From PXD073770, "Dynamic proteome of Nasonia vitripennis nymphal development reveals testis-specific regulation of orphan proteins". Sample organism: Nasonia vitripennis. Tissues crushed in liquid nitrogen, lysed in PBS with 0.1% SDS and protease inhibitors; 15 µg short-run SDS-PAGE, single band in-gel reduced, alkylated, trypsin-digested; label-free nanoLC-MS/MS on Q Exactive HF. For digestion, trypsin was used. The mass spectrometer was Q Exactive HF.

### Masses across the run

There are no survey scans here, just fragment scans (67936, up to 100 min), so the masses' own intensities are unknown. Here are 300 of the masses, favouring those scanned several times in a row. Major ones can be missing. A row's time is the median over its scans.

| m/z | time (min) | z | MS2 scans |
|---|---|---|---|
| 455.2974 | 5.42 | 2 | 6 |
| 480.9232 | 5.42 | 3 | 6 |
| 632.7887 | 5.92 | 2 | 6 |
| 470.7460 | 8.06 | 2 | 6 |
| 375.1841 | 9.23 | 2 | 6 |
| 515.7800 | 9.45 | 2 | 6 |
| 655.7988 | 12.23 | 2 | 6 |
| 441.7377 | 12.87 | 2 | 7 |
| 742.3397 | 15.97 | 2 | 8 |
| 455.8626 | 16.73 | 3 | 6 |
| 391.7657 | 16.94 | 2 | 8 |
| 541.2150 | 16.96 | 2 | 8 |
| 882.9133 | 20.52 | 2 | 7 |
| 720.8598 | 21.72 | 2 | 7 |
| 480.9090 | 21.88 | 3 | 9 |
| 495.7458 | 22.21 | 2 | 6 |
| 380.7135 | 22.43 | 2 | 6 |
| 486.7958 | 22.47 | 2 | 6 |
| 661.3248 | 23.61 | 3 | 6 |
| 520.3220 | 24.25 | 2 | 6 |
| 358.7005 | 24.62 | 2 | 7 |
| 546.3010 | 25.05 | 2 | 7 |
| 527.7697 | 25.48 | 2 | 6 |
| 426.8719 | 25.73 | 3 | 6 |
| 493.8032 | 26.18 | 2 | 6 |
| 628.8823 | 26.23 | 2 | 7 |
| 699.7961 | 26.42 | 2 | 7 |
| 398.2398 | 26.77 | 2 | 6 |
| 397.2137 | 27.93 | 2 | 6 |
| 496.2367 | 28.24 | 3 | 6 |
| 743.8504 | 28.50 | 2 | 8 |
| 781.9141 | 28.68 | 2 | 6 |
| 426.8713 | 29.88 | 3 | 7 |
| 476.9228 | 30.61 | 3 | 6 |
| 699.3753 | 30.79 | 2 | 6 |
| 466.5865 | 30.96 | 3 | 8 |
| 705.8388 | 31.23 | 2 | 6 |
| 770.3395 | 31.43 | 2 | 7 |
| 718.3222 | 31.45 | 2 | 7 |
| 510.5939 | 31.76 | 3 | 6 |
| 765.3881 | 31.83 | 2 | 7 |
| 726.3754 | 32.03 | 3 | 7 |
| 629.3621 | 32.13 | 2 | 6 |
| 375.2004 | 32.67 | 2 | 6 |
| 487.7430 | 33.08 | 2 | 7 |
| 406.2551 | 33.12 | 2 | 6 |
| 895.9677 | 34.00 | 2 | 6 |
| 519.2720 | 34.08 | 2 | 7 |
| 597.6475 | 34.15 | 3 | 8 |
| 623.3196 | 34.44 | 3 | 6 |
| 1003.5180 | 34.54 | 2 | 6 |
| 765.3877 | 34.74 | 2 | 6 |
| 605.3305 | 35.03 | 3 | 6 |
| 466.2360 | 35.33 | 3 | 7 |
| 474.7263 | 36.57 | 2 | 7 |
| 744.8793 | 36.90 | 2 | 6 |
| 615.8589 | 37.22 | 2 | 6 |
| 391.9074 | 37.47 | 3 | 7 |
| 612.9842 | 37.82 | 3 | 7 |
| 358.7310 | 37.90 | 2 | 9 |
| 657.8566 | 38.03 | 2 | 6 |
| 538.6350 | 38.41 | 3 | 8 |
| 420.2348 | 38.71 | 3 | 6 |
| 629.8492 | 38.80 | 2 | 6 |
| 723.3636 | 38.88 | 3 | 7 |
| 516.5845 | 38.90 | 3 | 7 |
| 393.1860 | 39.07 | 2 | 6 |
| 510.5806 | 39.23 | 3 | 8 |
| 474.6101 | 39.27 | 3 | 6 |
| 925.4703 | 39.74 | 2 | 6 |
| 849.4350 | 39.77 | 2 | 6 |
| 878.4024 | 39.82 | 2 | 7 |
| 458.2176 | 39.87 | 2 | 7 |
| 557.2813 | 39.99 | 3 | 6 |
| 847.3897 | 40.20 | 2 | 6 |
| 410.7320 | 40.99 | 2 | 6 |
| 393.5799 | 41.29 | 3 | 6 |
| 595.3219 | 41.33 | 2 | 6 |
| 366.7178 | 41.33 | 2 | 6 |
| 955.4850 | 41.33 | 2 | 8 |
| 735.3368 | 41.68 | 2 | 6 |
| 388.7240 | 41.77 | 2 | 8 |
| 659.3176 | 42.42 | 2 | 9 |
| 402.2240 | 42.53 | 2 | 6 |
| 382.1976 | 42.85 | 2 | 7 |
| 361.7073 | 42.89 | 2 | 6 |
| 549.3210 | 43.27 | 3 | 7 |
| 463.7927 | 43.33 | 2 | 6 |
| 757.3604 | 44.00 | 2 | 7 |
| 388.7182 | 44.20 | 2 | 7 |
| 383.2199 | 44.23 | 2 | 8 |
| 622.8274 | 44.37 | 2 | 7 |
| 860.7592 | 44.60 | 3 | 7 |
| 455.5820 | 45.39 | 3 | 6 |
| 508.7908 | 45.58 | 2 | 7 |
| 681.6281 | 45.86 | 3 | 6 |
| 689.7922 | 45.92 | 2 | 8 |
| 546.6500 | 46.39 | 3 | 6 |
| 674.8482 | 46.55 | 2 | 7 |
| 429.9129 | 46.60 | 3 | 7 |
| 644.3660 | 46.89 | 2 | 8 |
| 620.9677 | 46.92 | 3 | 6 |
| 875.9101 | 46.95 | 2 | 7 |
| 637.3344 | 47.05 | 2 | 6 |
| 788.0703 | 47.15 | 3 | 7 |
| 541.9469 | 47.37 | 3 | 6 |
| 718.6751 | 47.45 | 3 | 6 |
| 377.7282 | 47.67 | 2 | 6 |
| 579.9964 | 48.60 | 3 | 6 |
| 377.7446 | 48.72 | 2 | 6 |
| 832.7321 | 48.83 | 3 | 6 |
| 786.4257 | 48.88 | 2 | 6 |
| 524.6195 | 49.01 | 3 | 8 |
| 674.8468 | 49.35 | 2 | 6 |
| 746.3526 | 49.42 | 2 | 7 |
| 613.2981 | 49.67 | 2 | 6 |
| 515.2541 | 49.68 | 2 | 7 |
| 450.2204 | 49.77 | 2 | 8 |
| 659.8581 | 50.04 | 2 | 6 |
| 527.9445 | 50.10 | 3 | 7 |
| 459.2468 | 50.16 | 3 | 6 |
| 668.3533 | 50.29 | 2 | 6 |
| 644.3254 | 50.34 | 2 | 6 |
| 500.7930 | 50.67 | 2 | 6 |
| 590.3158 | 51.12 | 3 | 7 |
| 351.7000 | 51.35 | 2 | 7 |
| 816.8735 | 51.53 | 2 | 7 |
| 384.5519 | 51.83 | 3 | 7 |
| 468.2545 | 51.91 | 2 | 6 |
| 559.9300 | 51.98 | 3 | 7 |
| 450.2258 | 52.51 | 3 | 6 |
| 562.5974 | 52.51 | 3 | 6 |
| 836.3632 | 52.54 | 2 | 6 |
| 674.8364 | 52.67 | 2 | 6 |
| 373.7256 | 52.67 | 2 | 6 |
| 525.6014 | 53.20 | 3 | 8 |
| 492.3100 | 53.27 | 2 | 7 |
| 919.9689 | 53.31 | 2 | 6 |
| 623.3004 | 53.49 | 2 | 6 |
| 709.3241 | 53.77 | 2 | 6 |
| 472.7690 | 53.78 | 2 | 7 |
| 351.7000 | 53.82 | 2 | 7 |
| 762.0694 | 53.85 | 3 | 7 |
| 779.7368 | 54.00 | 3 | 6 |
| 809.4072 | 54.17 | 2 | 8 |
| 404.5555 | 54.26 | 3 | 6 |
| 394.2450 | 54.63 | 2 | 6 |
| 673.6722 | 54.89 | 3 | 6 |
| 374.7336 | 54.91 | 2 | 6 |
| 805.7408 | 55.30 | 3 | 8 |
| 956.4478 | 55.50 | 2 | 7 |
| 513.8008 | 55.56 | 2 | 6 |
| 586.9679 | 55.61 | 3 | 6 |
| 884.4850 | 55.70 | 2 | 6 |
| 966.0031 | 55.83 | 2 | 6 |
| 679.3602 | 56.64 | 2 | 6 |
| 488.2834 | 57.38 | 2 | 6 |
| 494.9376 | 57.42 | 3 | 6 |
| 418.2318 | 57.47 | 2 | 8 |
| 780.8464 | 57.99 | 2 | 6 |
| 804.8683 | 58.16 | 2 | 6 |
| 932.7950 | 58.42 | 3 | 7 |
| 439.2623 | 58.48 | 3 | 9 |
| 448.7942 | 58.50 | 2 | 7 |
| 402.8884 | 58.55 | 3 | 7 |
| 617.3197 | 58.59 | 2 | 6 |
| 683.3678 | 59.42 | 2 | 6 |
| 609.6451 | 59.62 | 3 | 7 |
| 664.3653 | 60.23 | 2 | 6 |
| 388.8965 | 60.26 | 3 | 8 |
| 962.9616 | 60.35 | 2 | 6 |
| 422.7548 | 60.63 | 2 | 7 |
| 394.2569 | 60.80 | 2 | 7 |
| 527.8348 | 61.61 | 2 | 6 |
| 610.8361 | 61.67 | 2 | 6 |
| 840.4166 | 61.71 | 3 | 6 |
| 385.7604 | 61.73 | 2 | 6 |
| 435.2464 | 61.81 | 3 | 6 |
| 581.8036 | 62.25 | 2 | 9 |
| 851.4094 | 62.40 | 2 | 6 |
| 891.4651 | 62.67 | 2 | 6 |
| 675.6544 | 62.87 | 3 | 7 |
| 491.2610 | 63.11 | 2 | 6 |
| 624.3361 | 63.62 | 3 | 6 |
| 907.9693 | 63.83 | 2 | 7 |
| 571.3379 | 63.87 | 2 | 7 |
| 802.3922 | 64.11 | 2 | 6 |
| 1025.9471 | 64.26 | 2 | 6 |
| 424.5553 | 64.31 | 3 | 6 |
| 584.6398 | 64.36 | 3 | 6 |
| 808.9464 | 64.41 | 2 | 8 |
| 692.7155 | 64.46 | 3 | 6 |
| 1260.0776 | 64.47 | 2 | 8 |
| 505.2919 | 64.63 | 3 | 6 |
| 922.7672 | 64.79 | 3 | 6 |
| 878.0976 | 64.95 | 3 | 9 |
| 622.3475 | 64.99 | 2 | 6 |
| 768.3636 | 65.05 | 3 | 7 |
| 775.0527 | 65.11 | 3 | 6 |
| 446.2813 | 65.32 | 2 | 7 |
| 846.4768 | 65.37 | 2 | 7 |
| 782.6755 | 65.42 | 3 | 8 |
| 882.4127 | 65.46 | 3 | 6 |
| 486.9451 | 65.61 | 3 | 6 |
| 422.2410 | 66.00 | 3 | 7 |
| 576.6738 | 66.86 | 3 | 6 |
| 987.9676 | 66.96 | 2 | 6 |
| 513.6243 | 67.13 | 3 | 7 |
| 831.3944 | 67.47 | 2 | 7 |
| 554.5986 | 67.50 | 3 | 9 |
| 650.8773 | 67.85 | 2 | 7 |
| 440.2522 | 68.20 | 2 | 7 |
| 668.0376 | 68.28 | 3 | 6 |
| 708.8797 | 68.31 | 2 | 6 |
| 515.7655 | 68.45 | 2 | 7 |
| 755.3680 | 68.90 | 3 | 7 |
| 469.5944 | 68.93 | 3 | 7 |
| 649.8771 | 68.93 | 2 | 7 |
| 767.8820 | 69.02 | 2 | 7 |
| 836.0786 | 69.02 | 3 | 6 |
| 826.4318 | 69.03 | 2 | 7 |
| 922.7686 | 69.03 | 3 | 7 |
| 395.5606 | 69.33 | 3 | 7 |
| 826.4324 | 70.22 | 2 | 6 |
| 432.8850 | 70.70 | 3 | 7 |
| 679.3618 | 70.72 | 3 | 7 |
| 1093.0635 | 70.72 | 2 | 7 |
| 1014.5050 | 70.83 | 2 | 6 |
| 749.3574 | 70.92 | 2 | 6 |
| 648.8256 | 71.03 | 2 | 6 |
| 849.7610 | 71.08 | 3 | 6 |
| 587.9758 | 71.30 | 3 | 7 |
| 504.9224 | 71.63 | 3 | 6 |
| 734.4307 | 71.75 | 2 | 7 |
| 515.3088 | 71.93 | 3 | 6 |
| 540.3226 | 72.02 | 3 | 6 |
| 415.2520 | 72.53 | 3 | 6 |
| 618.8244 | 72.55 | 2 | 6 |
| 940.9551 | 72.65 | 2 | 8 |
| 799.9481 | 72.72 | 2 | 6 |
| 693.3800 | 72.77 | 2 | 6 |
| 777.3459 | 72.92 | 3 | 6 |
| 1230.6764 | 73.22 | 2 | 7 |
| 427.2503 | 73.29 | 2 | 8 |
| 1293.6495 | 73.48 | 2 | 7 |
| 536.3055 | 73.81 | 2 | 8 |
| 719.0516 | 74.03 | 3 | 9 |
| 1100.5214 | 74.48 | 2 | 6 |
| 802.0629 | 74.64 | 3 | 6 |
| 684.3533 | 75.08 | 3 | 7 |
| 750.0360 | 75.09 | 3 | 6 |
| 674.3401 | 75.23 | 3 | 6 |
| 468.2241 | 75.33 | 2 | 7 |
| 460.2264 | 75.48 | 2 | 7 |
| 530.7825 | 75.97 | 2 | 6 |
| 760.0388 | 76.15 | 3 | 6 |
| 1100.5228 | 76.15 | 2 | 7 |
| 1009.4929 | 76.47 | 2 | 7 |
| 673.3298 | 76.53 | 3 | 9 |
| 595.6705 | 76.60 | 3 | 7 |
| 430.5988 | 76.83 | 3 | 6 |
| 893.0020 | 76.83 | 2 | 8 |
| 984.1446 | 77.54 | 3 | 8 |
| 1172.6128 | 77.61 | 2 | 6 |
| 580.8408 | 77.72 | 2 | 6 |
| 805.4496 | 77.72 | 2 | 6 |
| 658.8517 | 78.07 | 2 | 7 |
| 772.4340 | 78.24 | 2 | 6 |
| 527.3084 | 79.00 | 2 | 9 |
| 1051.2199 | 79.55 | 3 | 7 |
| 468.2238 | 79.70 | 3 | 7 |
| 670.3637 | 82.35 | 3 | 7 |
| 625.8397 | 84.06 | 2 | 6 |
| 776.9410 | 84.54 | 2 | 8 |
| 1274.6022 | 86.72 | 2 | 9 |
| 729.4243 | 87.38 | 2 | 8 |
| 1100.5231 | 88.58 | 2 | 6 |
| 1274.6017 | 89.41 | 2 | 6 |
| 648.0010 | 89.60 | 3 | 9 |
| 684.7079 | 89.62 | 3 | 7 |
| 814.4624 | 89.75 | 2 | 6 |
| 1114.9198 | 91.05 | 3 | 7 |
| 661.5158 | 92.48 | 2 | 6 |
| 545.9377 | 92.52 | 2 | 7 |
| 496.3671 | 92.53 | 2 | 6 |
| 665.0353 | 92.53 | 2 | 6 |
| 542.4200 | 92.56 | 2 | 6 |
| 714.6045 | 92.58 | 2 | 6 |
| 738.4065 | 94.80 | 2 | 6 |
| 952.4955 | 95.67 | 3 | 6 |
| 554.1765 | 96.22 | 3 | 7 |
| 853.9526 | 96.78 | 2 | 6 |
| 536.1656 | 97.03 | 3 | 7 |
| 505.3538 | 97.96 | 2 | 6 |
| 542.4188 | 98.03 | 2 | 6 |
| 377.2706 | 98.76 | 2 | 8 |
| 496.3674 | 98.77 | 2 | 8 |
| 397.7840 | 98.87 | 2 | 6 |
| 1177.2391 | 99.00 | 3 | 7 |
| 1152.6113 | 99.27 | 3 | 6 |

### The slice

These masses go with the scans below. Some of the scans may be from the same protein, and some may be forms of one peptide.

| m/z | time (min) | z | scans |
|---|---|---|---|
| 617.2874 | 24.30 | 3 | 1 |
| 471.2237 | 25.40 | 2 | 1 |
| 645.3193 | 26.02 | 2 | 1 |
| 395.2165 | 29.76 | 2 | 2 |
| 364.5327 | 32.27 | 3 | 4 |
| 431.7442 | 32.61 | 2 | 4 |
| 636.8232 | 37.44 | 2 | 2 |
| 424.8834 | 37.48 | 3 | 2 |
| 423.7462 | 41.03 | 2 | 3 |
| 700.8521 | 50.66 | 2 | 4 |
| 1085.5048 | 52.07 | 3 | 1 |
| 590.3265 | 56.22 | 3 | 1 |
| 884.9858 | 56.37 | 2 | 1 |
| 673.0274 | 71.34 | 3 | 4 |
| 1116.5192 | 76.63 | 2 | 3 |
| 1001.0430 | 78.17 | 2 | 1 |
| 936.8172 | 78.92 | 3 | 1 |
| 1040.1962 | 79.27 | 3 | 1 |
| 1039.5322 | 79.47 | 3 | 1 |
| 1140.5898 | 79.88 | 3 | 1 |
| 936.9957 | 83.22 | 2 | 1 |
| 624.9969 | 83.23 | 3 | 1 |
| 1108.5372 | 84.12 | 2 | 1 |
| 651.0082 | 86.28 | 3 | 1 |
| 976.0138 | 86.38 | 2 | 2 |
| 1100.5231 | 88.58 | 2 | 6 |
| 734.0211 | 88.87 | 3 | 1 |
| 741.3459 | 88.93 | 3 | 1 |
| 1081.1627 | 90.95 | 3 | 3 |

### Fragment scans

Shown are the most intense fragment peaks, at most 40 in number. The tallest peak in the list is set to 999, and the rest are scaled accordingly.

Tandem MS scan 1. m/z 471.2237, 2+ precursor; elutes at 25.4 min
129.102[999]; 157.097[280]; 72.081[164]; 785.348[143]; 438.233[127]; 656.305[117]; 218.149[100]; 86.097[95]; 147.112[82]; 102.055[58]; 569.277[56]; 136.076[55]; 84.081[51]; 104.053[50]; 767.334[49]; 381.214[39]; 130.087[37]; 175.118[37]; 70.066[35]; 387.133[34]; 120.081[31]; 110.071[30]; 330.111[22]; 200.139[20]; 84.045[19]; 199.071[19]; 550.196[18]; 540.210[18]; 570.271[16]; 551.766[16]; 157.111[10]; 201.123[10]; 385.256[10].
Call: GVESMGYAK
Confidence: 99%
Lower-ranked matches: -
Peak assignments:
immonium V 72.081
immonium E-18 84.045
immonium K-17 84.081
immonium E 102.055
immonium M 104.053
a2 129.102
y1-17 130.087
immonium Y 136.076
y1 147.112
b2 157.097
y2-18 200.139
y2-17 201.123
y2 218.149
y3 381.214
y4 438.233
y5 569.277
y6 656.305
y7-18 767.334
y7 785.348

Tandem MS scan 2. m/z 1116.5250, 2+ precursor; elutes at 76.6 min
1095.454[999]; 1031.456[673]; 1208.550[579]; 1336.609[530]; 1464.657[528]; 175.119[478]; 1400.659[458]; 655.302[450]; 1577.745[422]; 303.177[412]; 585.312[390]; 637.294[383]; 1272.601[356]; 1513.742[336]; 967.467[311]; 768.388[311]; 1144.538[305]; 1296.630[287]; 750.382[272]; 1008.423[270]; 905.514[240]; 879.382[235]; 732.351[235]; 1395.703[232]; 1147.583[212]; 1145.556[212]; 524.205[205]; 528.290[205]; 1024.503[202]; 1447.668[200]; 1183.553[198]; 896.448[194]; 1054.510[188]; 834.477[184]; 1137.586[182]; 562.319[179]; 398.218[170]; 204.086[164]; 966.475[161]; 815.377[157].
Call: DGAGPSGLLQQISEM(ox)M(ox)GPQGAR
Confidence: 99%
Lower-ranked matches: -
Peak assignments:
y1 175.119
y3 303.177
b7-18 524.205
y5 528.290
y6 585.312
b8-18 637.294
b8 655.302
y7 732.351
b9-18 750.382
b9 768.388
y8 879.382
b10 896.448
y18(2+) 966.475
y9 1008.423
b11 1024.503
y10-64 1031.456
y10 1095.454
b12 1137.586
y11-64 1144.538
y11 1208.550
y12-64 1272.601
y12 1336.609
y13-64 1400.659
y13 1464.657
y14-64 1513.742
y14 1577.745

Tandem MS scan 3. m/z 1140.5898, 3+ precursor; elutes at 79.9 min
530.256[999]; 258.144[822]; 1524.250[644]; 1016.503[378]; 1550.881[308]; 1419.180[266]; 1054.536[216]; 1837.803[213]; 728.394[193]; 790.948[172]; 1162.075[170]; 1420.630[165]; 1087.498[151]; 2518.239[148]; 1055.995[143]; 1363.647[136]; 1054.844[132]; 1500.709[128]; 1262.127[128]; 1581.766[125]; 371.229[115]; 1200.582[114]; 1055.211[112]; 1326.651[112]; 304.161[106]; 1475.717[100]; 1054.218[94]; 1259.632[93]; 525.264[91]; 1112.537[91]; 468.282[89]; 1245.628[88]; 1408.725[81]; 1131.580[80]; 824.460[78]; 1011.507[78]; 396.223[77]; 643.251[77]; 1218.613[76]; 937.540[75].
Call: SGILPLGQESIVIGEVSTHHYISGANLDPEER selected as M+2
Confidence: 99%
Lower-ranked matches: -
Peak assignments:
b3 258.144
y2 304.161
b4 371.229
internal PLGQ 396.223
b5 468.282
internal PLGQE 525.264
y4 530.256
y19(2+) 1055.995
y10 1087.498
y20(2+) 1112.537
y21(2+) 1162.075
y11 1200.582
y22(2+) 1218.613
y23(2+) 1262.127
y24(2+) 1326.651
y12 1363.647
y26(2+) 1419.180
y27(2+) 1475.717
y13 1500.709
y28(2+) 1524.250

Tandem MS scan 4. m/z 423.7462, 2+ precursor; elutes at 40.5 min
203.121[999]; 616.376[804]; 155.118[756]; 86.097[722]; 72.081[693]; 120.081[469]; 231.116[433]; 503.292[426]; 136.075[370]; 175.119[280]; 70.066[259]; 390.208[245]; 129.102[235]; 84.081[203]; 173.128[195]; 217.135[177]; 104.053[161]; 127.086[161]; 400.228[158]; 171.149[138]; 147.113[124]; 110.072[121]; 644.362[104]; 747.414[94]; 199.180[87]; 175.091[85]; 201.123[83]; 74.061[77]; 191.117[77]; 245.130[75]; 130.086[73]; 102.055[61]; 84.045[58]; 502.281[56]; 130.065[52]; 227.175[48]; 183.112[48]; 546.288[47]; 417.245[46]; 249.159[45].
Call: VMLLTNR
Confidence: 75%
Lower-ranked matches: VMLAERK (25%)
More than one peptide fits the precursor and some of the fragments.
Peak assignments (best match):
immonium V 72.081
immonium T 74.061
immonium L/I 86.097
immonium M 104.053
y1 175.119
internal LL-28 199.180
a2 203.121
internal ML-28 217.135
internal LL 227.175
b2 231.116
internal ML 245.130
y3 390.208
y4 503.292
y5 616.376
y6 747.414

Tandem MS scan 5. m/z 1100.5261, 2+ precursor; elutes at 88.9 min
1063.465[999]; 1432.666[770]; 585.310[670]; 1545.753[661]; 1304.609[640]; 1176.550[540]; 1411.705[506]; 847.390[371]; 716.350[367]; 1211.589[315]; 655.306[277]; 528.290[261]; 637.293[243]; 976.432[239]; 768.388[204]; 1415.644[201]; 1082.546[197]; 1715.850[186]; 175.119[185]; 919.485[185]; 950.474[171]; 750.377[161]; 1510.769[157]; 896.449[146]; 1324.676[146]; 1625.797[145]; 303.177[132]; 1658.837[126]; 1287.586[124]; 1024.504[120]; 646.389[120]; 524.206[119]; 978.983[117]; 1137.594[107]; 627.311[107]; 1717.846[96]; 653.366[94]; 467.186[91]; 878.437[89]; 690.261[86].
Compared with scan 2, the neutral mass is about 32.00 Da lighter. Recurring here: that scan's b9, b10, b11, b12, y1, y3, y5 and y6. Shifted by that mass: scan 2's y8 to 847.390, y9 to 976.432, y10 to 1063.465, y11 to 1176.550, y12 to 1304.609.
Call: DGAGPSGLLQQISEMMGPQGAR
Confidence: 99%
Lower-ranked matches: -
Peak assignments:
y1 175.119
y3 303.177
b6-18 467.186
b7-18 524.206
y5 528.290
y6 585.310
a8 627.311
b8-18 637.293
b8 655.306
y7 716.350
b9-18 750.377
b9 768.388
y8 847.390
b10-18 878.437
b10 896.449
y18(2+) 950.474
y9 976.432
y19(2+) 978.983
b11 1024.504
y10 1063.465
b12 1137.594
y11 1176.550
y12-17 1287.586
y12 1304.609
y13-17 1415.644
y13 1432.666
y14 1545.753
y15 1658.837
y16 1715.850
Further peaks fit a co-eluting peptide: SSGAGGSADVSIEYSADLSALSR [z=2] - y6 646.389, y9 919.485, y10 1082.546, y11 1211.589, y12 1324.676, y13 1411.705, y14 1510.769, y15 1625.797

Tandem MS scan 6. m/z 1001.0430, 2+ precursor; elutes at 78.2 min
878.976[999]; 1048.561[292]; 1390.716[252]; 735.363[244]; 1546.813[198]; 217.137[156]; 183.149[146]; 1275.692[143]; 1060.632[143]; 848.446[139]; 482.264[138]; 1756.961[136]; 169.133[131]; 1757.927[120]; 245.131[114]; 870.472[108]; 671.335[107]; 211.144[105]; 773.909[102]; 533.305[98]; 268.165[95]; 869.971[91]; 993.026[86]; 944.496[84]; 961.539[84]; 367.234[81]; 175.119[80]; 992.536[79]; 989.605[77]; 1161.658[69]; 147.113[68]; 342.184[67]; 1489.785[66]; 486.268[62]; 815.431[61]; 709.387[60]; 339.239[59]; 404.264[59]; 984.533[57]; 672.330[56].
Call: LMPLGVDNLSLISDETRK
Confidence: 99%
Lower-ranked matches: -
Peak assignments:
y1 147.113
internal PL-28 183.149
internal PL 211.144
a2 217.137
b2 245.131
internal PLG 268.165
b3 342.184
internal PLGV 367.234
y3 404.264
internal PLGVD 482.264
y4 533.305
y6 735.363
y14(2+) 773.909
y7 848.446
y16-18(2+) 869.971
y16-17(2+) 870.472
y16(2+) 878.976
y17(2+) 944.496
y8 961.539
y9 1048.561
y10 1161.658
y11 1275.692
y12 1390.716
y13 1489.785
y14 1546.813
y16 1756.961

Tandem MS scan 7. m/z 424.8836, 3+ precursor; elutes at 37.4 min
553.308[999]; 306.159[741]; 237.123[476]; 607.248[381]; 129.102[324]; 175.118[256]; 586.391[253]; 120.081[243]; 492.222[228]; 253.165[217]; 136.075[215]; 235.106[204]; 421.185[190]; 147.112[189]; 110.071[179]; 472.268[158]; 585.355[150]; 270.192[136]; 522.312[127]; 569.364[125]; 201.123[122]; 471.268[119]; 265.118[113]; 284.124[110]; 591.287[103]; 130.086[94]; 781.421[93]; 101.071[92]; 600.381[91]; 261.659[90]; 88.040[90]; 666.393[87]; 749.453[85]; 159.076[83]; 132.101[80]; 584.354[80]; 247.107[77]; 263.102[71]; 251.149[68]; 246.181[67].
Call: IRPADIDADMR
Confidence: 99%
Lower-ranked matches: -
Peak assignments:
immonium D 88.040
y1 175.118
b2-17 253.165
b2 270.192
internal PAD 284.124
y2 306.159
y3 421.185
y4 492.222
b5 553.308
y5 607.248
b6 666.393
b7 781.421

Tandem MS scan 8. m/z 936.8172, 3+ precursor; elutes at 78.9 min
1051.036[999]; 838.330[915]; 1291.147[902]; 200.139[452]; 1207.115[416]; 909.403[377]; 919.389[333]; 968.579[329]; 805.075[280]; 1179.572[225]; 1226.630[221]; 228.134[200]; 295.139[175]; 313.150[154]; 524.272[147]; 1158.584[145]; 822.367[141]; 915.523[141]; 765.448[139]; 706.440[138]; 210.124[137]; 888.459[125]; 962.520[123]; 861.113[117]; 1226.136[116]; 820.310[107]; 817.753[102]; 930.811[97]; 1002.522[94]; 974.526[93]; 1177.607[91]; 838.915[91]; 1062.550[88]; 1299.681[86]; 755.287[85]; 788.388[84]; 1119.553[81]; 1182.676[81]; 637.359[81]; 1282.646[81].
Call: QVPAPSQPEVVLSDVNADFLNEQRR
Confidence: 90%
Lower-ranked matches: -
Peak assignments:
a2 200.139
b2-18 210.124
b2 228.134
internal PSQ-18 295.139
internal PSQ 313.150
b8-17 788.388
y14(2+) 838.915
y15(2+) 888.459
parent-18(3+) 930.811
y7 962.520
y17(2+) 1002.522
y18(2+) 1051.036
y20(2+) 1158.584
y21(2+) 1207.115
y23-17(2+) 1282.646
y23(2+) 1291.147

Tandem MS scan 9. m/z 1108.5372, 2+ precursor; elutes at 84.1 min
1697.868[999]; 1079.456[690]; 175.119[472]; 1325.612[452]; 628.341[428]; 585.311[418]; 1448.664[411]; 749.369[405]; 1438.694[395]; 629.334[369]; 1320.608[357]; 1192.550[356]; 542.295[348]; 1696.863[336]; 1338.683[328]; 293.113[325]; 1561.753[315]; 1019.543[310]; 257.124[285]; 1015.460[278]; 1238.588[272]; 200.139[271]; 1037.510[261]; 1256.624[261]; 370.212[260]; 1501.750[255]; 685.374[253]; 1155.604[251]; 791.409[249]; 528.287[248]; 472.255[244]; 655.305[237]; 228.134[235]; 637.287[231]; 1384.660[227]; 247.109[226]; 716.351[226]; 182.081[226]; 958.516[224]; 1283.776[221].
Compared with scan 2, the neutral mass is about 15.98 Da lighter. Recurring here: that scan's b8, y1, y5 and y6. Moved by the same mass: that scan's y10 to 1079.456, y11 to 1192.550, y12 to 1320.608, y13 to 1448.664, y14 to 1561.753.
Call: DGAGPSGLLQQISEM(ox)MGPQGAR
Confidence: 90%
Lower-ranked matches: -
Peak assignments:
y1 175.119
internal QGA 257.124
internal LQQ 370.212
y5 528.287
y6 585.311
b8-18 637.287
b8 655.305
y7 716.351
y10-64 1015.460
y10 1079.456
y11 1192.550
y12 1320.608
y13-64 1384.660
y13 1448.664
y14 1561.753

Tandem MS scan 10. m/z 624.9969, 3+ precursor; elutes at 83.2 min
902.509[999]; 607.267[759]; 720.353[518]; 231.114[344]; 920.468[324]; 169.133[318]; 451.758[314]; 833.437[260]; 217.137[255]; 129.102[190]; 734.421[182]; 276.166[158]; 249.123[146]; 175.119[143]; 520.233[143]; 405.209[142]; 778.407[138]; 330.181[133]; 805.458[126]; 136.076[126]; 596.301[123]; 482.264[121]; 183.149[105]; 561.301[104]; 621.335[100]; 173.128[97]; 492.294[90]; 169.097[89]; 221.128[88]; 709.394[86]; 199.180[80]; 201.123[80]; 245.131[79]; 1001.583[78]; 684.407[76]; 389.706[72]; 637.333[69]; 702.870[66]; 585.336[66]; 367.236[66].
Relative to scan 6, the neutral mass is about 128.10 Da lighter. Recurring here: that scan's b2. Shifted by that mass: scan 6's y3 to 276.166 (y2 here), y4 to 405.209 (y3 here), y6 to 607.267 (y5 here), y7 to 720.353 (y6 here), y8 to 833.437 (y7 here).
Call: LMPLGVDNLSLISDETR
Confidence: 99%
Lower-ranked matches: -
Peak assignments:
y1 175.119
a2 217.137
b2 245.131
y2 276.166
internal PLGV 367.236
y3 405.209
internal PLGVD 482.264
y4 520.233
internal PLGVDN 596.301
y5 607.267
y6 720.353
y7 833.437
y8 920.468

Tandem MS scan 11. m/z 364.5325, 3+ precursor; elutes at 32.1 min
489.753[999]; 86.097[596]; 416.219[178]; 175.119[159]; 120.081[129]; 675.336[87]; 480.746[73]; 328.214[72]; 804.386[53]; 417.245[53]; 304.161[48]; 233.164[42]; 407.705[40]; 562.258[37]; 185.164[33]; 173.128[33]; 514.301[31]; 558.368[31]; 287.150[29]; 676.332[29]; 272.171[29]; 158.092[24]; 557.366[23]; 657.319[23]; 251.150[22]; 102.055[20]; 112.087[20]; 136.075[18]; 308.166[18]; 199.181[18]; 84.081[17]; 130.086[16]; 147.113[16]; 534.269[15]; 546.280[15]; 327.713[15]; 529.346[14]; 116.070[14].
Call: LFREELER
Confidence: 99%
Lower-ranked matches: -
Peak assignments:
immonium L/I 86.097
immonium E 102.055
immonium R-17 112.087
immonium F 120.081
y1-17 158.092
y1 175.119
a2 233.164
y2 304.161
y6-17(2+) 407.705
y6(2+) 416.219
y3 417.245
y7-18(2+) 480.746
y7(2+) 489.753
internal FREE 562.258
y5-18 657.319

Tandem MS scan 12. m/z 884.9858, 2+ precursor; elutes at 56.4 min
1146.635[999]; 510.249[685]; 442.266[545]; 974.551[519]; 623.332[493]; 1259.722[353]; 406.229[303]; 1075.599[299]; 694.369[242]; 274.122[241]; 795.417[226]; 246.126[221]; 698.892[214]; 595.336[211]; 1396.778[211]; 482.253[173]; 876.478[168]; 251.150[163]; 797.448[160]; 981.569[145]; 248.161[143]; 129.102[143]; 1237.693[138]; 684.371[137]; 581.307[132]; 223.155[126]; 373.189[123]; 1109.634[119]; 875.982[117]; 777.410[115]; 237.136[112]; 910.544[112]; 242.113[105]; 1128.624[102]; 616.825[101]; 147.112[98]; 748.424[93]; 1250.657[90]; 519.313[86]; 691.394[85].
Call: C(cam)IVHIATPSVTAISATK
Confidence: 99%
Lower-ranked matches: -
Peak assignments:
y1-18 129.102
y1 147.112
internal HI-28 223.155
internal VH 237.136
a2 246.126
y2 248.161
internal HI 251.150
b2 274.122
b3 373.189
y4 406.229
a4 482.253
b4 510.249
y5 519.313
b11-18(2+) 581.307
a5 595.336
b12-18(2+) 616.825
b5 623.332
y7 691.394
b6 694.369
y14(2+) 698.892
y15(2+) 748.424
b7-18 777.410
b7 795.417
parent-18(2+) 875.982
parent-17(2+) 876.478
y10 974.551
y11 1075.599
y12-18 1128.624
y12 1146.635
b12 1250.657
y13 1259.722
y14 1396.778
Further peaks fit a co-eluting peptide: STAASLQQALINQPPTK [z=2] - y4 442.266, y6 684.371, y7 797.448, y9 981.569, y10 1109.634, y11 1237.693

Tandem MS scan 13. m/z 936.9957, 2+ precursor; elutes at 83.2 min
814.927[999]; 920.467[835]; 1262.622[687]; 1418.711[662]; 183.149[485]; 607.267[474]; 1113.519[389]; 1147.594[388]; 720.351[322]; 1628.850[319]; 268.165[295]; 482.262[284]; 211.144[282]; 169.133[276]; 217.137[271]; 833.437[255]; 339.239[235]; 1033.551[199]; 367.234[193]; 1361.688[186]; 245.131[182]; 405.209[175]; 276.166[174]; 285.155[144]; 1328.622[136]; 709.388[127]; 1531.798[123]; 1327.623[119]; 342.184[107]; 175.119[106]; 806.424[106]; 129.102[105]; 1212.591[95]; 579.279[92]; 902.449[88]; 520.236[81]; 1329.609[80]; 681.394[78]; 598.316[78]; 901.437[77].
Same neutral mass as scan 10, at another charge and at about the same time. The peaks in common include scan 10's y1, y2, y3, y4, y5, y6, y7 and y8.
Call: LMPLGVDNLSLISDETR
Confidence: 90%
Lower-ranked matches: -
Peak assignments:
y1 175.119
internal PL-28 183.149
internal PL 211.144
a2 217.137
b2 245.131
internal PLG 268.165
y2 276.166
b3 342.184
internal PLGV 367.234
y3 405.209
internal PLGVD 482.262
y4 520.236
y5 607.267
y6 720.351
y15(2+) 814.927
y7 833.437
y8-18 902.449
y8 920.467
y9 1033.551
y10 1147.594
y11 1262.622
y12 1361.688
y13 1418.711
y14 1531.798
y15 1628.850

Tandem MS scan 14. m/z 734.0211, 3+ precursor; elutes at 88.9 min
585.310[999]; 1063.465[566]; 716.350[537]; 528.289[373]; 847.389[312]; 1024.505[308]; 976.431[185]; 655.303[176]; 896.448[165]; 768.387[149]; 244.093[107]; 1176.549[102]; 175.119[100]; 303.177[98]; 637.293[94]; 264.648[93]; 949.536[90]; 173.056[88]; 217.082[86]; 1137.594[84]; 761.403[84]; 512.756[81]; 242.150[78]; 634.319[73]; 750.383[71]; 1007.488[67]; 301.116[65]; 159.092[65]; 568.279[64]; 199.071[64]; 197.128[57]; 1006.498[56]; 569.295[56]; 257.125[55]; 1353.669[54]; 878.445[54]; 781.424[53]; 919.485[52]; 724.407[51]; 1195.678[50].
Same neutral mass as scan 5, in a different charge state and at about the same time. Recurring here: scan 5's y3, y5, y6, y7, y8, y9, y10 and y11.
Call: DGAGPSGLLQQISEMMGPQGAR
Confidence: 99%
Lower-ranked matches: -
Peak assignments:
b2 173.056
y1 175.119
internal SE-18 199.071
internal SE 217.082
internal LQ 242.150
b3 244.093
internal QQ 257.125
y5(2+) 264.648
b4 301.116
y3 303.177
y5 528.289
y6-17 568.279
y6 585.310
b8-18 637.293
b8 655.303
y7 716.350
b9-18 750.383
b9 768.387
y8 847.389
b10 896.448
y9 976.431
b11-18 1006.498
b11 1024.505
y10 1063.465
b12 1137.594
y11 1176.549
b14 1353.669

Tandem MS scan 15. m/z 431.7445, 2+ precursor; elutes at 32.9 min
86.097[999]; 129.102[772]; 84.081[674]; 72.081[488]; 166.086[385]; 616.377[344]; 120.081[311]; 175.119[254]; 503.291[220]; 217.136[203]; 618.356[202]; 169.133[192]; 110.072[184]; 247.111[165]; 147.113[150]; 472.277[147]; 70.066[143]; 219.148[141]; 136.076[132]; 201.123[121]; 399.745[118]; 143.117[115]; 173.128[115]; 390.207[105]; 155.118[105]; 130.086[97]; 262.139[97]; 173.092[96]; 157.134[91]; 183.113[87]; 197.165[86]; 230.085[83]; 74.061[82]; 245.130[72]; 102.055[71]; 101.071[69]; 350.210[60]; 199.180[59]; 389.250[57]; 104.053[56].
Call: VM(ox)LLTNR
Confidence: 95%
Lower-ranked matches: -
Peak assignments:
immonium V 72.081
immonium T 74.061
immonium L/I 86.097
immonium M 104.053
y1 175.119
b2-64 183.113
b2 247.111
y3 390.207
parent-64(2+) 399.745
y4 503.291
y5 616.377

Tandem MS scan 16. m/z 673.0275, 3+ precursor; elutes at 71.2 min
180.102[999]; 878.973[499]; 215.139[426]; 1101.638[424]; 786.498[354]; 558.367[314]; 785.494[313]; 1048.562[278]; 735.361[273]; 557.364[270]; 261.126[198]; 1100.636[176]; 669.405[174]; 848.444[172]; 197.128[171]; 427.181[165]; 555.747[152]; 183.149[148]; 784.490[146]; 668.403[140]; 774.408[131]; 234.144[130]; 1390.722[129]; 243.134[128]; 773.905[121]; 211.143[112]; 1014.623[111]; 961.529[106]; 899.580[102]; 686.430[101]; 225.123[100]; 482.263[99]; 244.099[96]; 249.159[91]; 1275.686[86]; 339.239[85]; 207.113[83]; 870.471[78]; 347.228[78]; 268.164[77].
Against scan 6, the neutral mass is about 15.99 Da heavier. The peaks in common include that scan's y6, y7, y8, y9, y11, y12, y14(2+) and y16(2+). Shifted by that mass: that scan's b2 to 261.126.
Call: LM(ox)PLGVDNLSLISDETRK
Confidence: 90%
Lower-ranked matches: -
Peak assignments:
b2-64 197.128
b2 261.126
internal PLG 268.164
internal PLGVD 482.263
y6 735.361
y14(2+) 773.905
y14(2+) 13C 774.408
y7 848.444
y16(2+) 878.973
y8 961.529
y9 1048.562
y11 1275.686
y12 1390.722

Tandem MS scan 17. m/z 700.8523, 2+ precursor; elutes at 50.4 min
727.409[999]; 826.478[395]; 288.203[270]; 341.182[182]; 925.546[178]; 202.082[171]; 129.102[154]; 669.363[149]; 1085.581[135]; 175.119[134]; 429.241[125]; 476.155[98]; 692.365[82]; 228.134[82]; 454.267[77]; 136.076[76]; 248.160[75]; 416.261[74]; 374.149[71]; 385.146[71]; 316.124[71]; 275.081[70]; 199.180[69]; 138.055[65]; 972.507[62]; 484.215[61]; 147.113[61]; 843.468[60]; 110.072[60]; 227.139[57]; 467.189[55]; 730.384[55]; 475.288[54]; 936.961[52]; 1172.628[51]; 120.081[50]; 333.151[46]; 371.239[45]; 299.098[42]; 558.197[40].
Call: NSNC(cam)VVPINDIR
Confidence: 99%
Lower-ranked matches: -
Peak assignments:
y1 175.119
b2 202.082
internal IN 228.134
internal NC(cam) 275.081
y2 288.203
b3-17 299.098
b3 316.124
internal NC(cam)V 374.149
y8-18(2+) 454.267
b4 476.155
b5-17 558.197
y6 727.409
y7 826.478
y8 925.546
y9 1085.581
Further peaks fit a co-eluting peptide: QTSIEIEQLNAR [z=2] - y6 730.384, y7 843.468, y8 972.507, y10 1172.628

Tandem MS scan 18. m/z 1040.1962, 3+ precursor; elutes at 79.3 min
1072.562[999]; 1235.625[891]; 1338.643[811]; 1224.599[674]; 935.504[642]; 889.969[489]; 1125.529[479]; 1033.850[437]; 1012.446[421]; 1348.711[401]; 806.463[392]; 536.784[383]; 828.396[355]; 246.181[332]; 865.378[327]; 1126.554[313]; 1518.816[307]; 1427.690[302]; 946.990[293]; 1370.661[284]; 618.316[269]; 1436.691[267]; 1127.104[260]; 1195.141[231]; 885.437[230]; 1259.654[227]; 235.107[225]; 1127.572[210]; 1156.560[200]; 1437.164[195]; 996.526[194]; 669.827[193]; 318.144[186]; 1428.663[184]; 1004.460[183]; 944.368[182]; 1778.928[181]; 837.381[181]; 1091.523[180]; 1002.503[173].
Call: LNQDQEHFLVNPYGLLYHETTASSLVK selected as M+2
Confidence: 99%
Lower-ranked matches: -
Peak assignments:
y2 246.181
internal PYG 318.144
y10(2+) 536.784
y11(2+) 618.316
b11(2+) 669.827
y8 806.463
b14(2+) 828.396
a7 837.381
b7 865.378
y16(2+) 889.969
y9 935.504
y17(2+) 946.990
y18(2+) 996.526
b8 1012.446
parent-17(3+) 1033.850
y10 1072.562
b9 1125.529
y21(2+) 1195.141
b10 1224.599
y11 1235.625
y22(2+) 1259.654
b11 1338.643
y12 1348.711
b24-18(2+) 1370.661
b25-17(2+) 1427.690
y14 1518.816
y16 1778.928

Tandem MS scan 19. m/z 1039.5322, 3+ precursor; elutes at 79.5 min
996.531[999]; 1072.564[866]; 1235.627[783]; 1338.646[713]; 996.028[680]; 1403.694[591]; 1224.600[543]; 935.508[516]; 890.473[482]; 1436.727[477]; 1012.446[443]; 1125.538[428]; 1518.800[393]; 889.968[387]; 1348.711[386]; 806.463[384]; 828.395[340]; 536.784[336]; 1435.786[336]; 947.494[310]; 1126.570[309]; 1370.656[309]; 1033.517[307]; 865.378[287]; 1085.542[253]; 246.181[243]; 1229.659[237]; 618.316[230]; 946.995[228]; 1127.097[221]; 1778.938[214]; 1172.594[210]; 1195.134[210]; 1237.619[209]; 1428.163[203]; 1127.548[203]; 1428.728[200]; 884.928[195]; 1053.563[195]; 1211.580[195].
Call: LNQDQEHFLVNPYGLLYHETTASSLVK
Confidence: 99%
Lower-ranked matches: -
Peak assignments:
y2 246.181
y10(2+) 536.784
y11(2+) 618.316
y8 806.463
b14(2+) 828.395
b7 865.378
b15(2+) 884.928
y16(2+) 889.968
y16(2+) 13C 890.473
y9 935.508
y17(2+) 946.995
y17(2+) 13C 947.494
y18(2+) 996.531
b8 1012.446
parent-18(3+) 1033.517
y10 1072.564
b9 1125.538
y21(2+) 1195.134
b10 1224.600
y11 1235.627
b11 1338.646
y12 1348.711
b24-18(2+) 1370.656
y25-17(2+) 1436.727
y14 1518.800
y16 1778.938

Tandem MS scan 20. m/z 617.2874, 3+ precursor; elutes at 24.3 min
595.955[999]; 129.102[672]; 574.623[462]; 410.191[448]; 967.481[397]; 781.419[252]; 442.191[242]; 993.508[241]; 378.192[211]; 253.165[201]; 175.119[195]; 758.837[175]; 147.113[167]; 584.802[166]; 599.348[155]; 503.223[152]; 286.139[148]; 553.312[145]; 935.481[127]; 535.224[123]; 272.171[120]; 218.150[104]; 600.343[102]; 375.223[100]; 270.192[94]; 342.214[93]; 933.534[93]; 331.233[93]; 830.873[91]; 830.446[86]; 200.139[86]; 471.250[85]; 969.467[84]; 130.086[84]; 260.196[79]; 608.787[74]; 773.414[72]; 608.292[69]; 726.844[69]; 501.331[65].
Compared with scan 7, this peptide measures about 577.21 Da heavier. Shared peaks include that scan's b2, b5, b7 and y1.
Call: IRPADIDADM(ox)REM(ox)ER
Confidence: 90%
Lower-ranked matches: -
Peak assignments:
y1 175.119
b2-17 253.165
b2 270.192
y6-64(2+) 410.191
y6(2+) 442.191
y8-64(2+) 503.223
y8(2+) 535.224
b5 553.312
parent-64(3+) 595.955
b7 781.419
b9 967.481

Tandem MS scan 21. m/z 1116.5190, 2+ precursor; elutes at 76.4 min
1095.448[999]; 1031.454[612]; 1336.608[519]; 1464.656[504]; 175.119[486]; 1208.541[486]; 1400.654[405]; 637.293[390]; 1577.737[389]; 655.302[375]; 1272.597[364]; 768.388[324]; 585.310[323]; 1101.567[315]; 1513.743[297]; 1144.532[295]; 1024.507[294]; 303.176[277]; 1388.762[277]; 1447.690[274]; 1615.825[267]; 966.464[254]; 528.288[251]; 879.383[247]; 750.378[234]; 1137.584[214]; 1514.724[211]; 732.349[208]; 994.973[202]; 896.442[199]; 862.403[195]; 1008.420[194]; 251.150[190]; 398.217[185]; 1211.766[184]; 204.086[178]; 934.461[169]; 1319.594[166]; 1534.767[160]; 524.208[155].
Same precursor as scan 2 and at about the same time. The peaks in common include that scan's y8, y9, y10, y11, y12, y13, y14 and y18(2+).
Call: DGAGPSGLLQQISEM(ox)M(ox)GPQGAR
Confidence: 99%
Lower-ranked matches: -
Peak assignments:
y1 175.119
y3 303.176
b7-18 524.208
y5 528.288
y6 585.310
b8-18 637.293
b8 655.302
y7 732.349
b9-18 750.378
b9 768.388
y8 879.383
b10 896.442
y18(2+) 966.464
y19(2+) 994.973
y9 1008.420
b11 1024.507
y10-64 1031.454
y10 1095.448
b12 1137.584
y11-64 1144.532
y11 1208.541
y12-64 1272.597
y12 1336.608
y13-64 1400.654
y13 1464.656
y14-64 1513.743
y14 1577.737

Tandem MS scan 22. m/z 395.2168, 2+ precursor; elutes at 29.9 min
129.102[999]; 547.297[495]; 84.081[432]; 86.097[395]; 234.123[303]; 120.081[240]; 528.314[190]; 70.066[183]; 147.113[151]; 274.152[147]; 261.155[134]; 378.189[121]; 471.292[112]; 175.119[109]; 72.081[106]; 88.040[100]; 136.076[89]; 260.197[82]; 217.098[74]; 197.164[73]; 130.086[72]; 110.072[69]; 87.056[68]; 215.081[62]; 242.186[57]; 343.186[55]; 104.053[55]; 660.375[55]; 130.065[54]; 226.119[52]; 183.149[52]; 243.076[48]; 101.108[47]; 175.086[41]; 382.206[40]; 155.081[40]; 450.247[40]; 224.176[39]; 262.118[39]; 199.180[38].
Call: NFGPINK
Confidence: 99%
Lower-ranked matches: -
Peak assignments:
immonium P 70.066
immonium K-17 84.081
immonium L/I 86.097
a1 87.056
immonium K 101.108
immonium F 120.081
y1-18 129.102
y1-17 130.086
y1 147.113
a2 234.123
y2 261.155
b2 262.118
internal GPIN 382.206
y4 471.292
y5 528.314

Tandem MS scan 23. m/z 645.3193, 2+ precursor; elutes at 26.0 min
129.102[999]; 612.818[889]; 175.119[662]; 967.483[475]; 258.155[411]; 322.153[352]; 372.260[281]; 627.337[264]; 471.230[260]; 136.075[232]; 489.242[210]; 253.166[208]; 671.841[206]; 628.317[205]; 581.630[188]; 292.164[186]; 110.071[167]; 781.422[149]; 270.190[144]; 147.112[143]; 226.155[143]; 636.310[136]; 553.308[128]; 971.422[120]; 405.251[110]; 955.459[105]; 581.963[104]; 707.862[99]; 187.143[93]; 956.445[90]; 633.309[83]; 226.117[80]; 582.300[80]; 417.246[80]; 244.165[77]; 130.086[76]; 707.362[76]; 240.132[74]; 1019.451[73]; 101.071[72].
Call: IRPADIDADM(ox)R selected as M+1
Confidence: 99%
Lower-ranked matches: -
Peak assignments:
y1 175.119
b2-17 253.166
y2-64 258.155
b2 270.190
y2 322.153
b5 553.308
parent-64(2+) 612.818
parent-17(2+) 636.310
b7 781.422
b9 967.483
y9 1019.451

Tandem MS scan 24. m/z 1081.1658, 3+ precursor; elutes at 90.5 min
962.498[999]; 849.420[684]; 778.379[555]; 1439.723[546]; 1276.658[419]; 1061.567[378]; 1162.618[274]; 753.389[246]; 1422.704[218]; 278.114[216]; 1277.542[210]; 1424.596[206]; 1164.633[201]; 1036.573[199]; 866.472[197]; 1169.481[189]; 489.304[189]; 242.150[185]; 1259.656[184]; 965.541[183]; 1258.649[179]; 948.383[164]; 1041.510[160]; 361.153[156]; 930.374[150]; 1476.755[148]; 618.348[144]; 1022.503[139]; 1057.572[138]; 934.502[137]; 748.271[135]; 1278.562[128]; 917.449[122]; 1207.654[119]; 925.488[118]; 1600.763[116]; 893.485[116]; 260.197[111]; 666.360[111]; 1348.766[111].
Call: GALC(cam)C(cam)GETVEEAFYNVYNTVLAC(cam)ETQLK selected as M+2
Confidence: 95%
Lower-ranked matches: -
Peak assignments:
b3 242.150
y2 260.197
internal YN 278.114
y4 489.304
y5 618.348
b7 748.271
y6 778.379
y7 849.420
b9-18 930.374
b9 948.383
y8 962.498
y9 1061.567
y10 1162.618
y11-18 1258.649
y11-18 13C 1259.656
y11 1276.658
y12-17 1422.704
b13 1424.596
y12 1439.723

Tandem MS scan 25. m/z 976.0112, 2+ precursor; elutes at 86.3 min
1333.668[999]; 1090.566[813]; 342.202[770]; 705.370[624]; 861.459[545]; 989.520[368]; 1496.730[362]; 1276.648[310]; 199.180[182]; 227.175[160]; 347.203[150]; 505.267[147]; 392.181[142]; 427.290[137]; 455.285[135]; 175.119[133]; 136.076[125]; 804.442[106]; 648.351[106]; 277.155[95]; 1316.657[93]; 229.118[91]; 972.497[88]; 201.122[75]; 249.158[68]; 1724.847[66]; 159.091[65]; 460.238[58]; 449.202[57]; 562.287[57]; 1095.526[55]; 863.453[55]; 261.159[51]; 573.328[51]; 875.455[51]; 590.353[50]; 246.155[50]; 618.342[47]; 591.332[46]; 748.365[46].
Call: LLDLYGWTQGVGGMITAR
Confidence: 99%
Lower-ranked matches: -
Peak assignments:
immonium Y 136.076
immonium W 159.091
y1 175.119
a2 199.180
internal LD-28 201.122
b2 227.175
internal LD 229.118
y2 246.155
internal LY-28 249.158
internal LY 277.155
b3 342.202
y3 347.203
internal DLY 392.181
a4 427.290
internal DLYG 449.202
b4 455.285
internal LDLY 505.267
a5 590.353
y5 591.332
b5 618.342
y6 648.351
y7 705.370
y8 804.442
b7 861.459
y10-17 972.497
y10 989.520
b9 1090.566
y12 1276.648
y13-17 1316.657
y13 1333.668
y14 1496.730
y16 1724.847

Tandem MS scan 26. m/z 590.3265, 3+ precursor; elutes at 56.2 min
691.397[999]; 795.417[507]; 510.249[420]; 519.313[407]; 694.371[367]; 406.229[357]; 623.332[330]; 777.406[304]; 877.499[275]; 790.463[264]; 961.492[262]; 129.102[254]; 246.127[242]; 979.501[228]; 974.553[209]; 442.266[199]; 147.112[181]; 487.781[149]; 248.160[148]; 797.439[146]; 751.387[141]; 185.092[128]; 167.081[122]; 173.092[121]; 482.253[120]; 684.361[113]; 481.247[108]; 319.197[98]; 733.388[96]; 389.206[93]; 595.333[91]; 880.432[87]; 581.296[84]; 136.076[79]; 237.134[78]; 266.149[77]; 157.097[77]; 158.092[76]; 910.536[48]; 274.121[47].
Same neutral mass as scan 12, in a different charge state and at about the same time. Recurring here: scan 12's b6, b7, y1, y2, y4, y5, y7 and y10.
Call: C(cam)IVHIATPSVTAISATK
Confidence: 99%
Lower-ranked matches: -
Peak assignments:
y1-18 129.102
y1 147.112
internal PS-28 157.097
internal PS-18 167.081
internal AT 173.092
internal PS 185.092
internal VH 237.134
a2 246.127
y2 248.160
b2 274.121
y3 319.197
y4-17 389.206
y4 406.229
b9-18(2+) 481.247
a4 482.253
y10(2+) 487.781
b4 510.249
y5 519.313
b5 623.332
y7 691.397
b6 694.371
b7-18 777.406
y8 790.463
b7 795.417
y9 877.499
b9-18 961.492
y10 974.553
b9 979.501

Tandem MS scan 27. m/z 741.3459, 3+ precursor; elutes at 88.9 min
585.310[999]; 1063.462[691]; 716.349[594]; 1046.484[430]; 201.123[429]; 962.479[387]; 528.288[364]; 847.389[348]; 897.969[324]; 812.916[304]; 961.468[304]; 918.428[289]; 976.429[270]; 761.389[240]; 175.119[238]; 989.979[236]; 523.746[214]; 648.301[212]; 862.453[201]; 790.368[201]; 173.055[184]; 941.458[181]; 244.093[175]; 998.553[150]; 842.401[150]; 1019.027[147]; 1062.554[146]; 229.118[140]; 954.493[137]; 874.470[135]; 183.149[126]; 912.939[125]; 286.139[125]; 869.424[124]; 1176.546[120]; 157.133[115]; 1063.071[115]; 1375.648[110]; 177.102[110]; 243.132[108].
Call: unassigned

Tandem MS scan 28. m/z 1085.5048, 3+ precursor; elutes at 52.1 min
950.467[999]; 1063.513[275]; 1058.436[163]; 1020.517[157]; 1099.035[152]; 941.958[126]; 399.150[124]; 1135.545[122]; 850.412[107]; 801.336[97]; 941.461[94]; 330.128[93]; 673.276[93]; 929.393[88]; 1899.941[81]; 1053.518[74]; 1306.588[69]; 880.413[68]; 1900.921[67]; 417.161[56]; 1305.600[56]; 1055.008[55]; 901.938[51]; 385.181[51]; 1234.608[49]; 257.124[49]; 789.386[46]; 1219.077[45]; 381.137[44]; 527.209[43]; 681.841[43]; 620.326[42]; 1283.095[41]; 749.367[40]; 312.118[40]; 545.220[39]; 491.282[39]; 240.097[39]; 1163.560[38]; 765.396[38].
Call: (ac)-ADTSQQQQEAPEPPQTNGAVDGLTEEEKSK
Confidence: 99%
Lower-ranked matches: -
Peak assignments:
internal QQ 257.124
b3-18 312.118
b3 330.128
internal QQQ 385.181
b4-18 399.150
b4 417.161
y4 491.282
b5-18 527.209
b5 545.220
y5 620.326
b6 673.276
y13(2+) 681.841
y6 749.367
y15(2+) 789.386
b7 801.336
y7 850.412
y17(2+) 901.938
b8 929.393
y18-18(2+) 941.461
y18-17(2+) 941.958
y18(2+) 950.467
y9 1020.517
y20-17(2+) 1055.008
b9 1058.436
y20(2+) 1063.513
y21(2+) 1099.035
y10 1135.545
y22(2+) 1163.560
y23-17(2+) 1219.077
y11 1234.608
y24-17(2+) 1283.095
y18 1899.941

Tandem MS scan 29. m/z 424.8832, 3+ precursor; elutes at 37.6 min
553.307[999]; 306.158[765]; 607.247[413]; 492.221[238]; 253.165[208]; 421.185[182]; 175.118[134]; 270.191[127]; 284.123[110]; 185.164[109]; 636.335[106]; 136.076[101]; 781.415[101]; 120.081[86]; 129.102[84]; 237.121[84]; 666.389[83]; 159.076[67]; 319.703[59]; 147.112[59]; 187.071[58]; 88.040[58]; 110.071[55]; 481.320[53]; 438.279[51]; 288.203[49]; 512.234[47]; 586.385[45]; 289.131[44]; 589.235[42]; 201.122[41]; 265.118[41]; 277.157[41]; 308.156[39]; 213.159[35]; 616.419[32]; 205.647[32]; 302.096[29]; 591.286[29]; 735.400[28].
The same precursor as scan 7 and at about the same time. Shared peaks include that scan's b5, b6, b7, y1, y2, y3, y4 and y5.
Call: IRPADIDADMR
Confidence: 99%
Lower-ranked matches: -
Peak assignments:
immonium D 88.040
internal AD-28 159.076
y1 175.118
internal AD 187.071
b2-17 253.165
b2 270.191
b5(2+) 277.157
internal PAD 284.123
y2-17 289.131
internal DAD 302.096
y2 306.158
y3 421.185
b4 438.279
y4 492.221
internal PADID 512.234
b5 553.307
y5-18 589.235
y5 607.247
b6 666.389
b7 781.415

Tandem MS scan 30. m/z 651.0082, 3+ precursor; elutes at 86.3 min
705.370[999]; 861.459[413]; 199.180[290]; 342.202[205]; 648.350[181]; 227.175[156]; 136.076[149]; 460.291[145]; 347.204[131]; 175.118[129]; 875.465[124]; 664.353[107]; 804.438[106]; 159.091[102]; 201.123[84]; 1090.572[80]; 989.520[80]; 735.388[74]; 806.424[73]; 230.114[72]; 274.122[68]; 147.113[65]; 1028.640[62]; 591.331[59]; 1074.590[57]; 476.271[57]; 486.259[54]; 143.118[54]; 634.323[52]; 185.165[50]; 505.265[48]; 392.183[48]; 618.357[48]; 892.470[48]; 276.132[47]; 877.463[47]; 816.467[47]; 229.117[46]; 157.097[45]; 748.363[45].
Same neutral mass as scan 25, at another charge and at about the same time. Shared peaks include scan 25's b7, y1, y3, y5, y6, y7, y8 and y10.
Call: LLDLYGWTQGVGGMITAR
Confidence: 99%
Lower-ranked matches: -
Peak assignments:
immonium Y 136.076
internal GV 157.097
immonium W 159.091
y1 175.118
a2 199.180
internal LD-28 201.123
b2 227.175
internal LD 229.117
internal TQ 230.114
b3 342.202
y3 347.204
internal DLY 392.183
y4 460.291
y10-18(2+) 486.259
internal LDLY 505.265
y5 591.331
b5 618.357
y6 648.350
y7 705.370
y8 804.438
b7 861.459
y10 989.520

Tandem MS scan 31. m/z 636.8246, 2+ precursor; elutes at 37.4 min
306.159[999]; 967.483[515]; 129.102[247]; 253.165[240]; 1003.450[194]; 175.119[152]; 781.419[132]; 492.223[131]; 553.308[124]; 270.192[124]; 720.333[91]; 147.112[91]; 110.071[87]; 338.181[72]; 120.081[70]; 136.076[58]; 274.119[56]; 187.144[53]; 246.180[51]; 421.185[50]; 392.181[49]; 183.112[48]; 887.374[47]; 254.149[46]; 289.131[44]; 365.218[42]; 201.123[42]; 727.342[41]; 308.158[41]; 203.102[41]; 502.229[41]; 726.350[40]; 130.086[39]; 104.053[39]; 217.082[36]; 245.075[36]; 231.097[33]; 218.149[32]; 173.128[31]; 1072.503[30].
The same neutral mass as scan 7, in a different charge state and at about the same time. Shared peaks include that scan's b2, b5, b7, y1, y2, y3 and y4.
Call: IRPADIDADMR
Confidence: 99%
Lower-ranked matches: -
Peak assignments:
immonium M 104.053
y1 175.119
b2-17 253.165
b2 270.192
y2-17 289.131
y2 306.159
y3 421.185
y4 492.223
y9(2+) 502.229
b5 553.308
y6 720.333
b7 781.419
b9 967.483
y9 1003.450

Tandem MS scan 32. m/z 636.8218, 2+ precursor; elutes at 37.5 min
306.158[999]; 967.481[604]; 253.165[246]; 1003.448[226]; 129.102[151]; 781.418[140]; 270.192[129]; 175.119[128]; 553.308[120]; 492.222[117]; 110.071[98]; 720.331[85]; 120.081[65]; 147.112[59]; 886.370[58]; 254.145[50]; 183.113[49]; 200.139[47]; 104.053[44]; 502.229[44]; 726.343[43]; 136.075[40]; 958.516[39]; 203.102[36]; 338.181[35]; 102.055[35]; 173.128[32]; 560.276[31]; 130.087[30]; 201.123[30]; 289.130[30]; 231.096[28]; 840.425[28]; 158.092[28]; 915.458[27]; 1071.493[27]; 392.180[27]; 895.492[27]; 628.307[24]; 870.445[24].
The same neutral mass as scan 7, at another charge and at about the same time. Shared peaks include scan 7's b2, b5, b7, y1, y2 and y4.
Call: IRPADIDADMR
Confidence: 99%
Lower-ranked matches: -
Peak assignments:
immonium M 104.053
y1-17 158.092
y1 175.119
b2-17 253.165
b2 270.192
y2-17 289.130
y2 306.158
y4 492.222
y9(2+) 502.229
b5 553.308
parent-17(2+) 628.307
y6 720.331
b7 781.418
b9 967.481
y9 1003.448

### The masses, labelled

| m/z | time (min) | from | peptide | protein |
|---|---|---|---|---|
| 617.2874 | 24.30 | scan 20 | IRPADIDADM(ox)REM(ox)ER | Class II aldolase/adducin N-terminal domain-containing protein (A0A7M7QTU0) |
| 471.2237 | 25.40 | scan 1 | GVESMGYAK | Class II aldolase/adducin N-terminal domain-containing protein (A0A7M7QTU0) |
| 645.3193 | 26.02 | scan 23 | IRPADIDADM(ox)R selected as M+1 | Class II aldolase/adducin N-terminal domain-containing protein (A0A7M7QTU0) |
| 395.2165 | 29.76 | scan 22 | NFGPINK | Class II aldolase/adducin N-terminal domain-containing protein (A0A7M7QTU0) |
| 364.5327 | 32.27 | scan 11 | LFREELER | Class II aldolase/adducin N-terminal domain-containing protein (A0A7M7QTU0) |
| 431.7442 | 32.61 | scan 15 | VM(ox)LLTNR | Class II aldolase/adducin N-terminal domain-containing protein (A0A7M7QTU0) |
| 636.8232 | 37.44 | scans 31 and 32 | IRPADIDADMR | Class II aldolase/adducin N-terminal domain-containing protein (A0A7M7QTU0) |
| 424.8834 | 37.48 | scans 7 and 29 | IRPADIDADMR | Class II aldolase/adducin N-terminal domain-containing protein (A0A7M7QTU0) |
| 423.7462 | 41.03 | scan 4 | VMLLTNR (uncertain) | Class II aldolase/adducin N-terminal domain-containing protein (A0A7M7QTU0), if the peptide is right |
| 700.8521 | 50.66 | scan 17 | NSNC(cam)VVPINDIR | Class II aldolase/adducin N-terminal domain-containing protein (A0A7M7QTU0) |
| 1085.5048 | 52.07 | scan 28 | (ac)-ADTSQQQQEAPEPPQTNGAVDGLTEEEKSK | Class II aldolase/adducin N-terminal domain-containing protein (A0A7M7QTU0) |
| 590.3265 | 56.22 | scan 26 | C(cam)IVHIATPSVTAISATK | Class II aldolase/adducin N-terminal domain-containing protein (A0A7M7QTU0) |
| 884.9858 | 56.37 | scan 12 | C(cam)IVHIATPSVTAISATK | Class II aldolase/adducin N-terminal domain-containing protein (A0A7M7QTU0) |
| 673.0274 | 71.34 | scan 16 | LM(ox)PLGVDNLSLISDETRK | Class II aldolase/adducin N-terminal domain-containing protein (A0A7M7QTU0) |
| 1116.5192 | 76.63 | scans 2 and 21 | DGAGPSGLLQQISEM(ox)M(ox)GPQGAR | Class II aldolase/adducin N-terminal domain-containing protein (A0A7M7QTU0) |
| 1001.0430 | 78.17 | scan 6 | LMPLGVDNLSLISDETRK | Class II aldolase/adducin N-terminal domain-containing protein (A0A7M7QTU0) |
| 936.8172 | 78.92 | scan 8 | QVPAPSQPEVVLSDVNADFLNEQRR | a variant or close relative of Class II aldolase/adducin N-terminal domain-containing protein (A0A7M7QTU0) |
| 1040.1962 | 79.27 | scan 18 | LNQDQEHFLVNPYGLLYHETTASSLVK selected as M+2 | Class II aldolase/adducin N-terminal domain-containing protein (A0A7M7QTU0) |
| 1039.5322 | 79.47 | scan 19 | LNQDQEHFLVNPYGLLYHETTASSLVK | Class II aldolase/adducin N-terminal domain-containing protein (A0A7M7QTU0) |
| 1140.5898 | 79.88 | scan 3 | SGILPLGQESIVIGEVSTHHYISGANLDPEER selected as M+2 | Class II aldolase/adducin N-terminal domain-containing protein (A0A7M7QTU0) |
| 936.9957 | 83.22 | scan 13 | LMPLGVDNLSLISDETR | Class II aldolase/adducin N-terminal domain-containing protein (A0A7M7QTU0) |
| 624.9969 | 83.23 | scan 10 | LMPLGVDNLSLISDETR | Class II aldolase/adducin N-terminal domain-containing protein (A0A7M7QTU0) |
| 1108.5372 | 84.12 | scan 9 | DGAGPSGLLQQISEM(ox)MGPQGAR | Class II aldolase/adducin N-terminal domain-containing protein (A0A7M7QTU0) |
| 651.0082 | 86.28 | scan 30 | LLDLYGWTQGVGGMITAR | Class II aldolase/adducin N-terminal domain-containing protein (A0A7M7QTU0) |
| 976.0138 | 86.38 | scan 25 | LLDLYGWTQGVGGMITAR | Class II aldolase/adducin N-terminal domain-containing protein (A0A7M7QTU0) |
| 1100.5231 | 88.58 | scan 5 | DGAGPSGLLQQISEMMGPQGAR | Class II aldolase/adducin N-terminal domain-containing protein (A0A7M7QTU0) |
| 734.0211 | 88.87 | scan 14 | DGAGPSGLLQQISEMMGPQGAR | Class II aldolase/adducin N-terminal domain-containing protein (A0A7M7QTU0) |
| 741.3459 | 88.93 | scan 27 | unknown | - |
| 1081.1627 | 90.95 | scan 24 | GALC(cam)C(cam)GETVEEAFYNVYNTVLAC(cam)ETQLK selected as M+2 | Class II aldolase/adducin N-terminal domain-containing protein (A0A7M7QTU0) |

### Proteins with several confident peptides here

- Scans 1, 2, 3, 5, 6, 7, 8, 9, 10, 11, 12, 13, 14, 15, 16, 17, 18, 19, 20, 21, 22, 23, 24, 25, 26, 28, 29, 30, 31 and 32: 17 peptides of Class II aldolase/adducin N-terminal domain-containing protein (A0A7M7QTU0) or of its close relatives. Scan 4 may belong here too.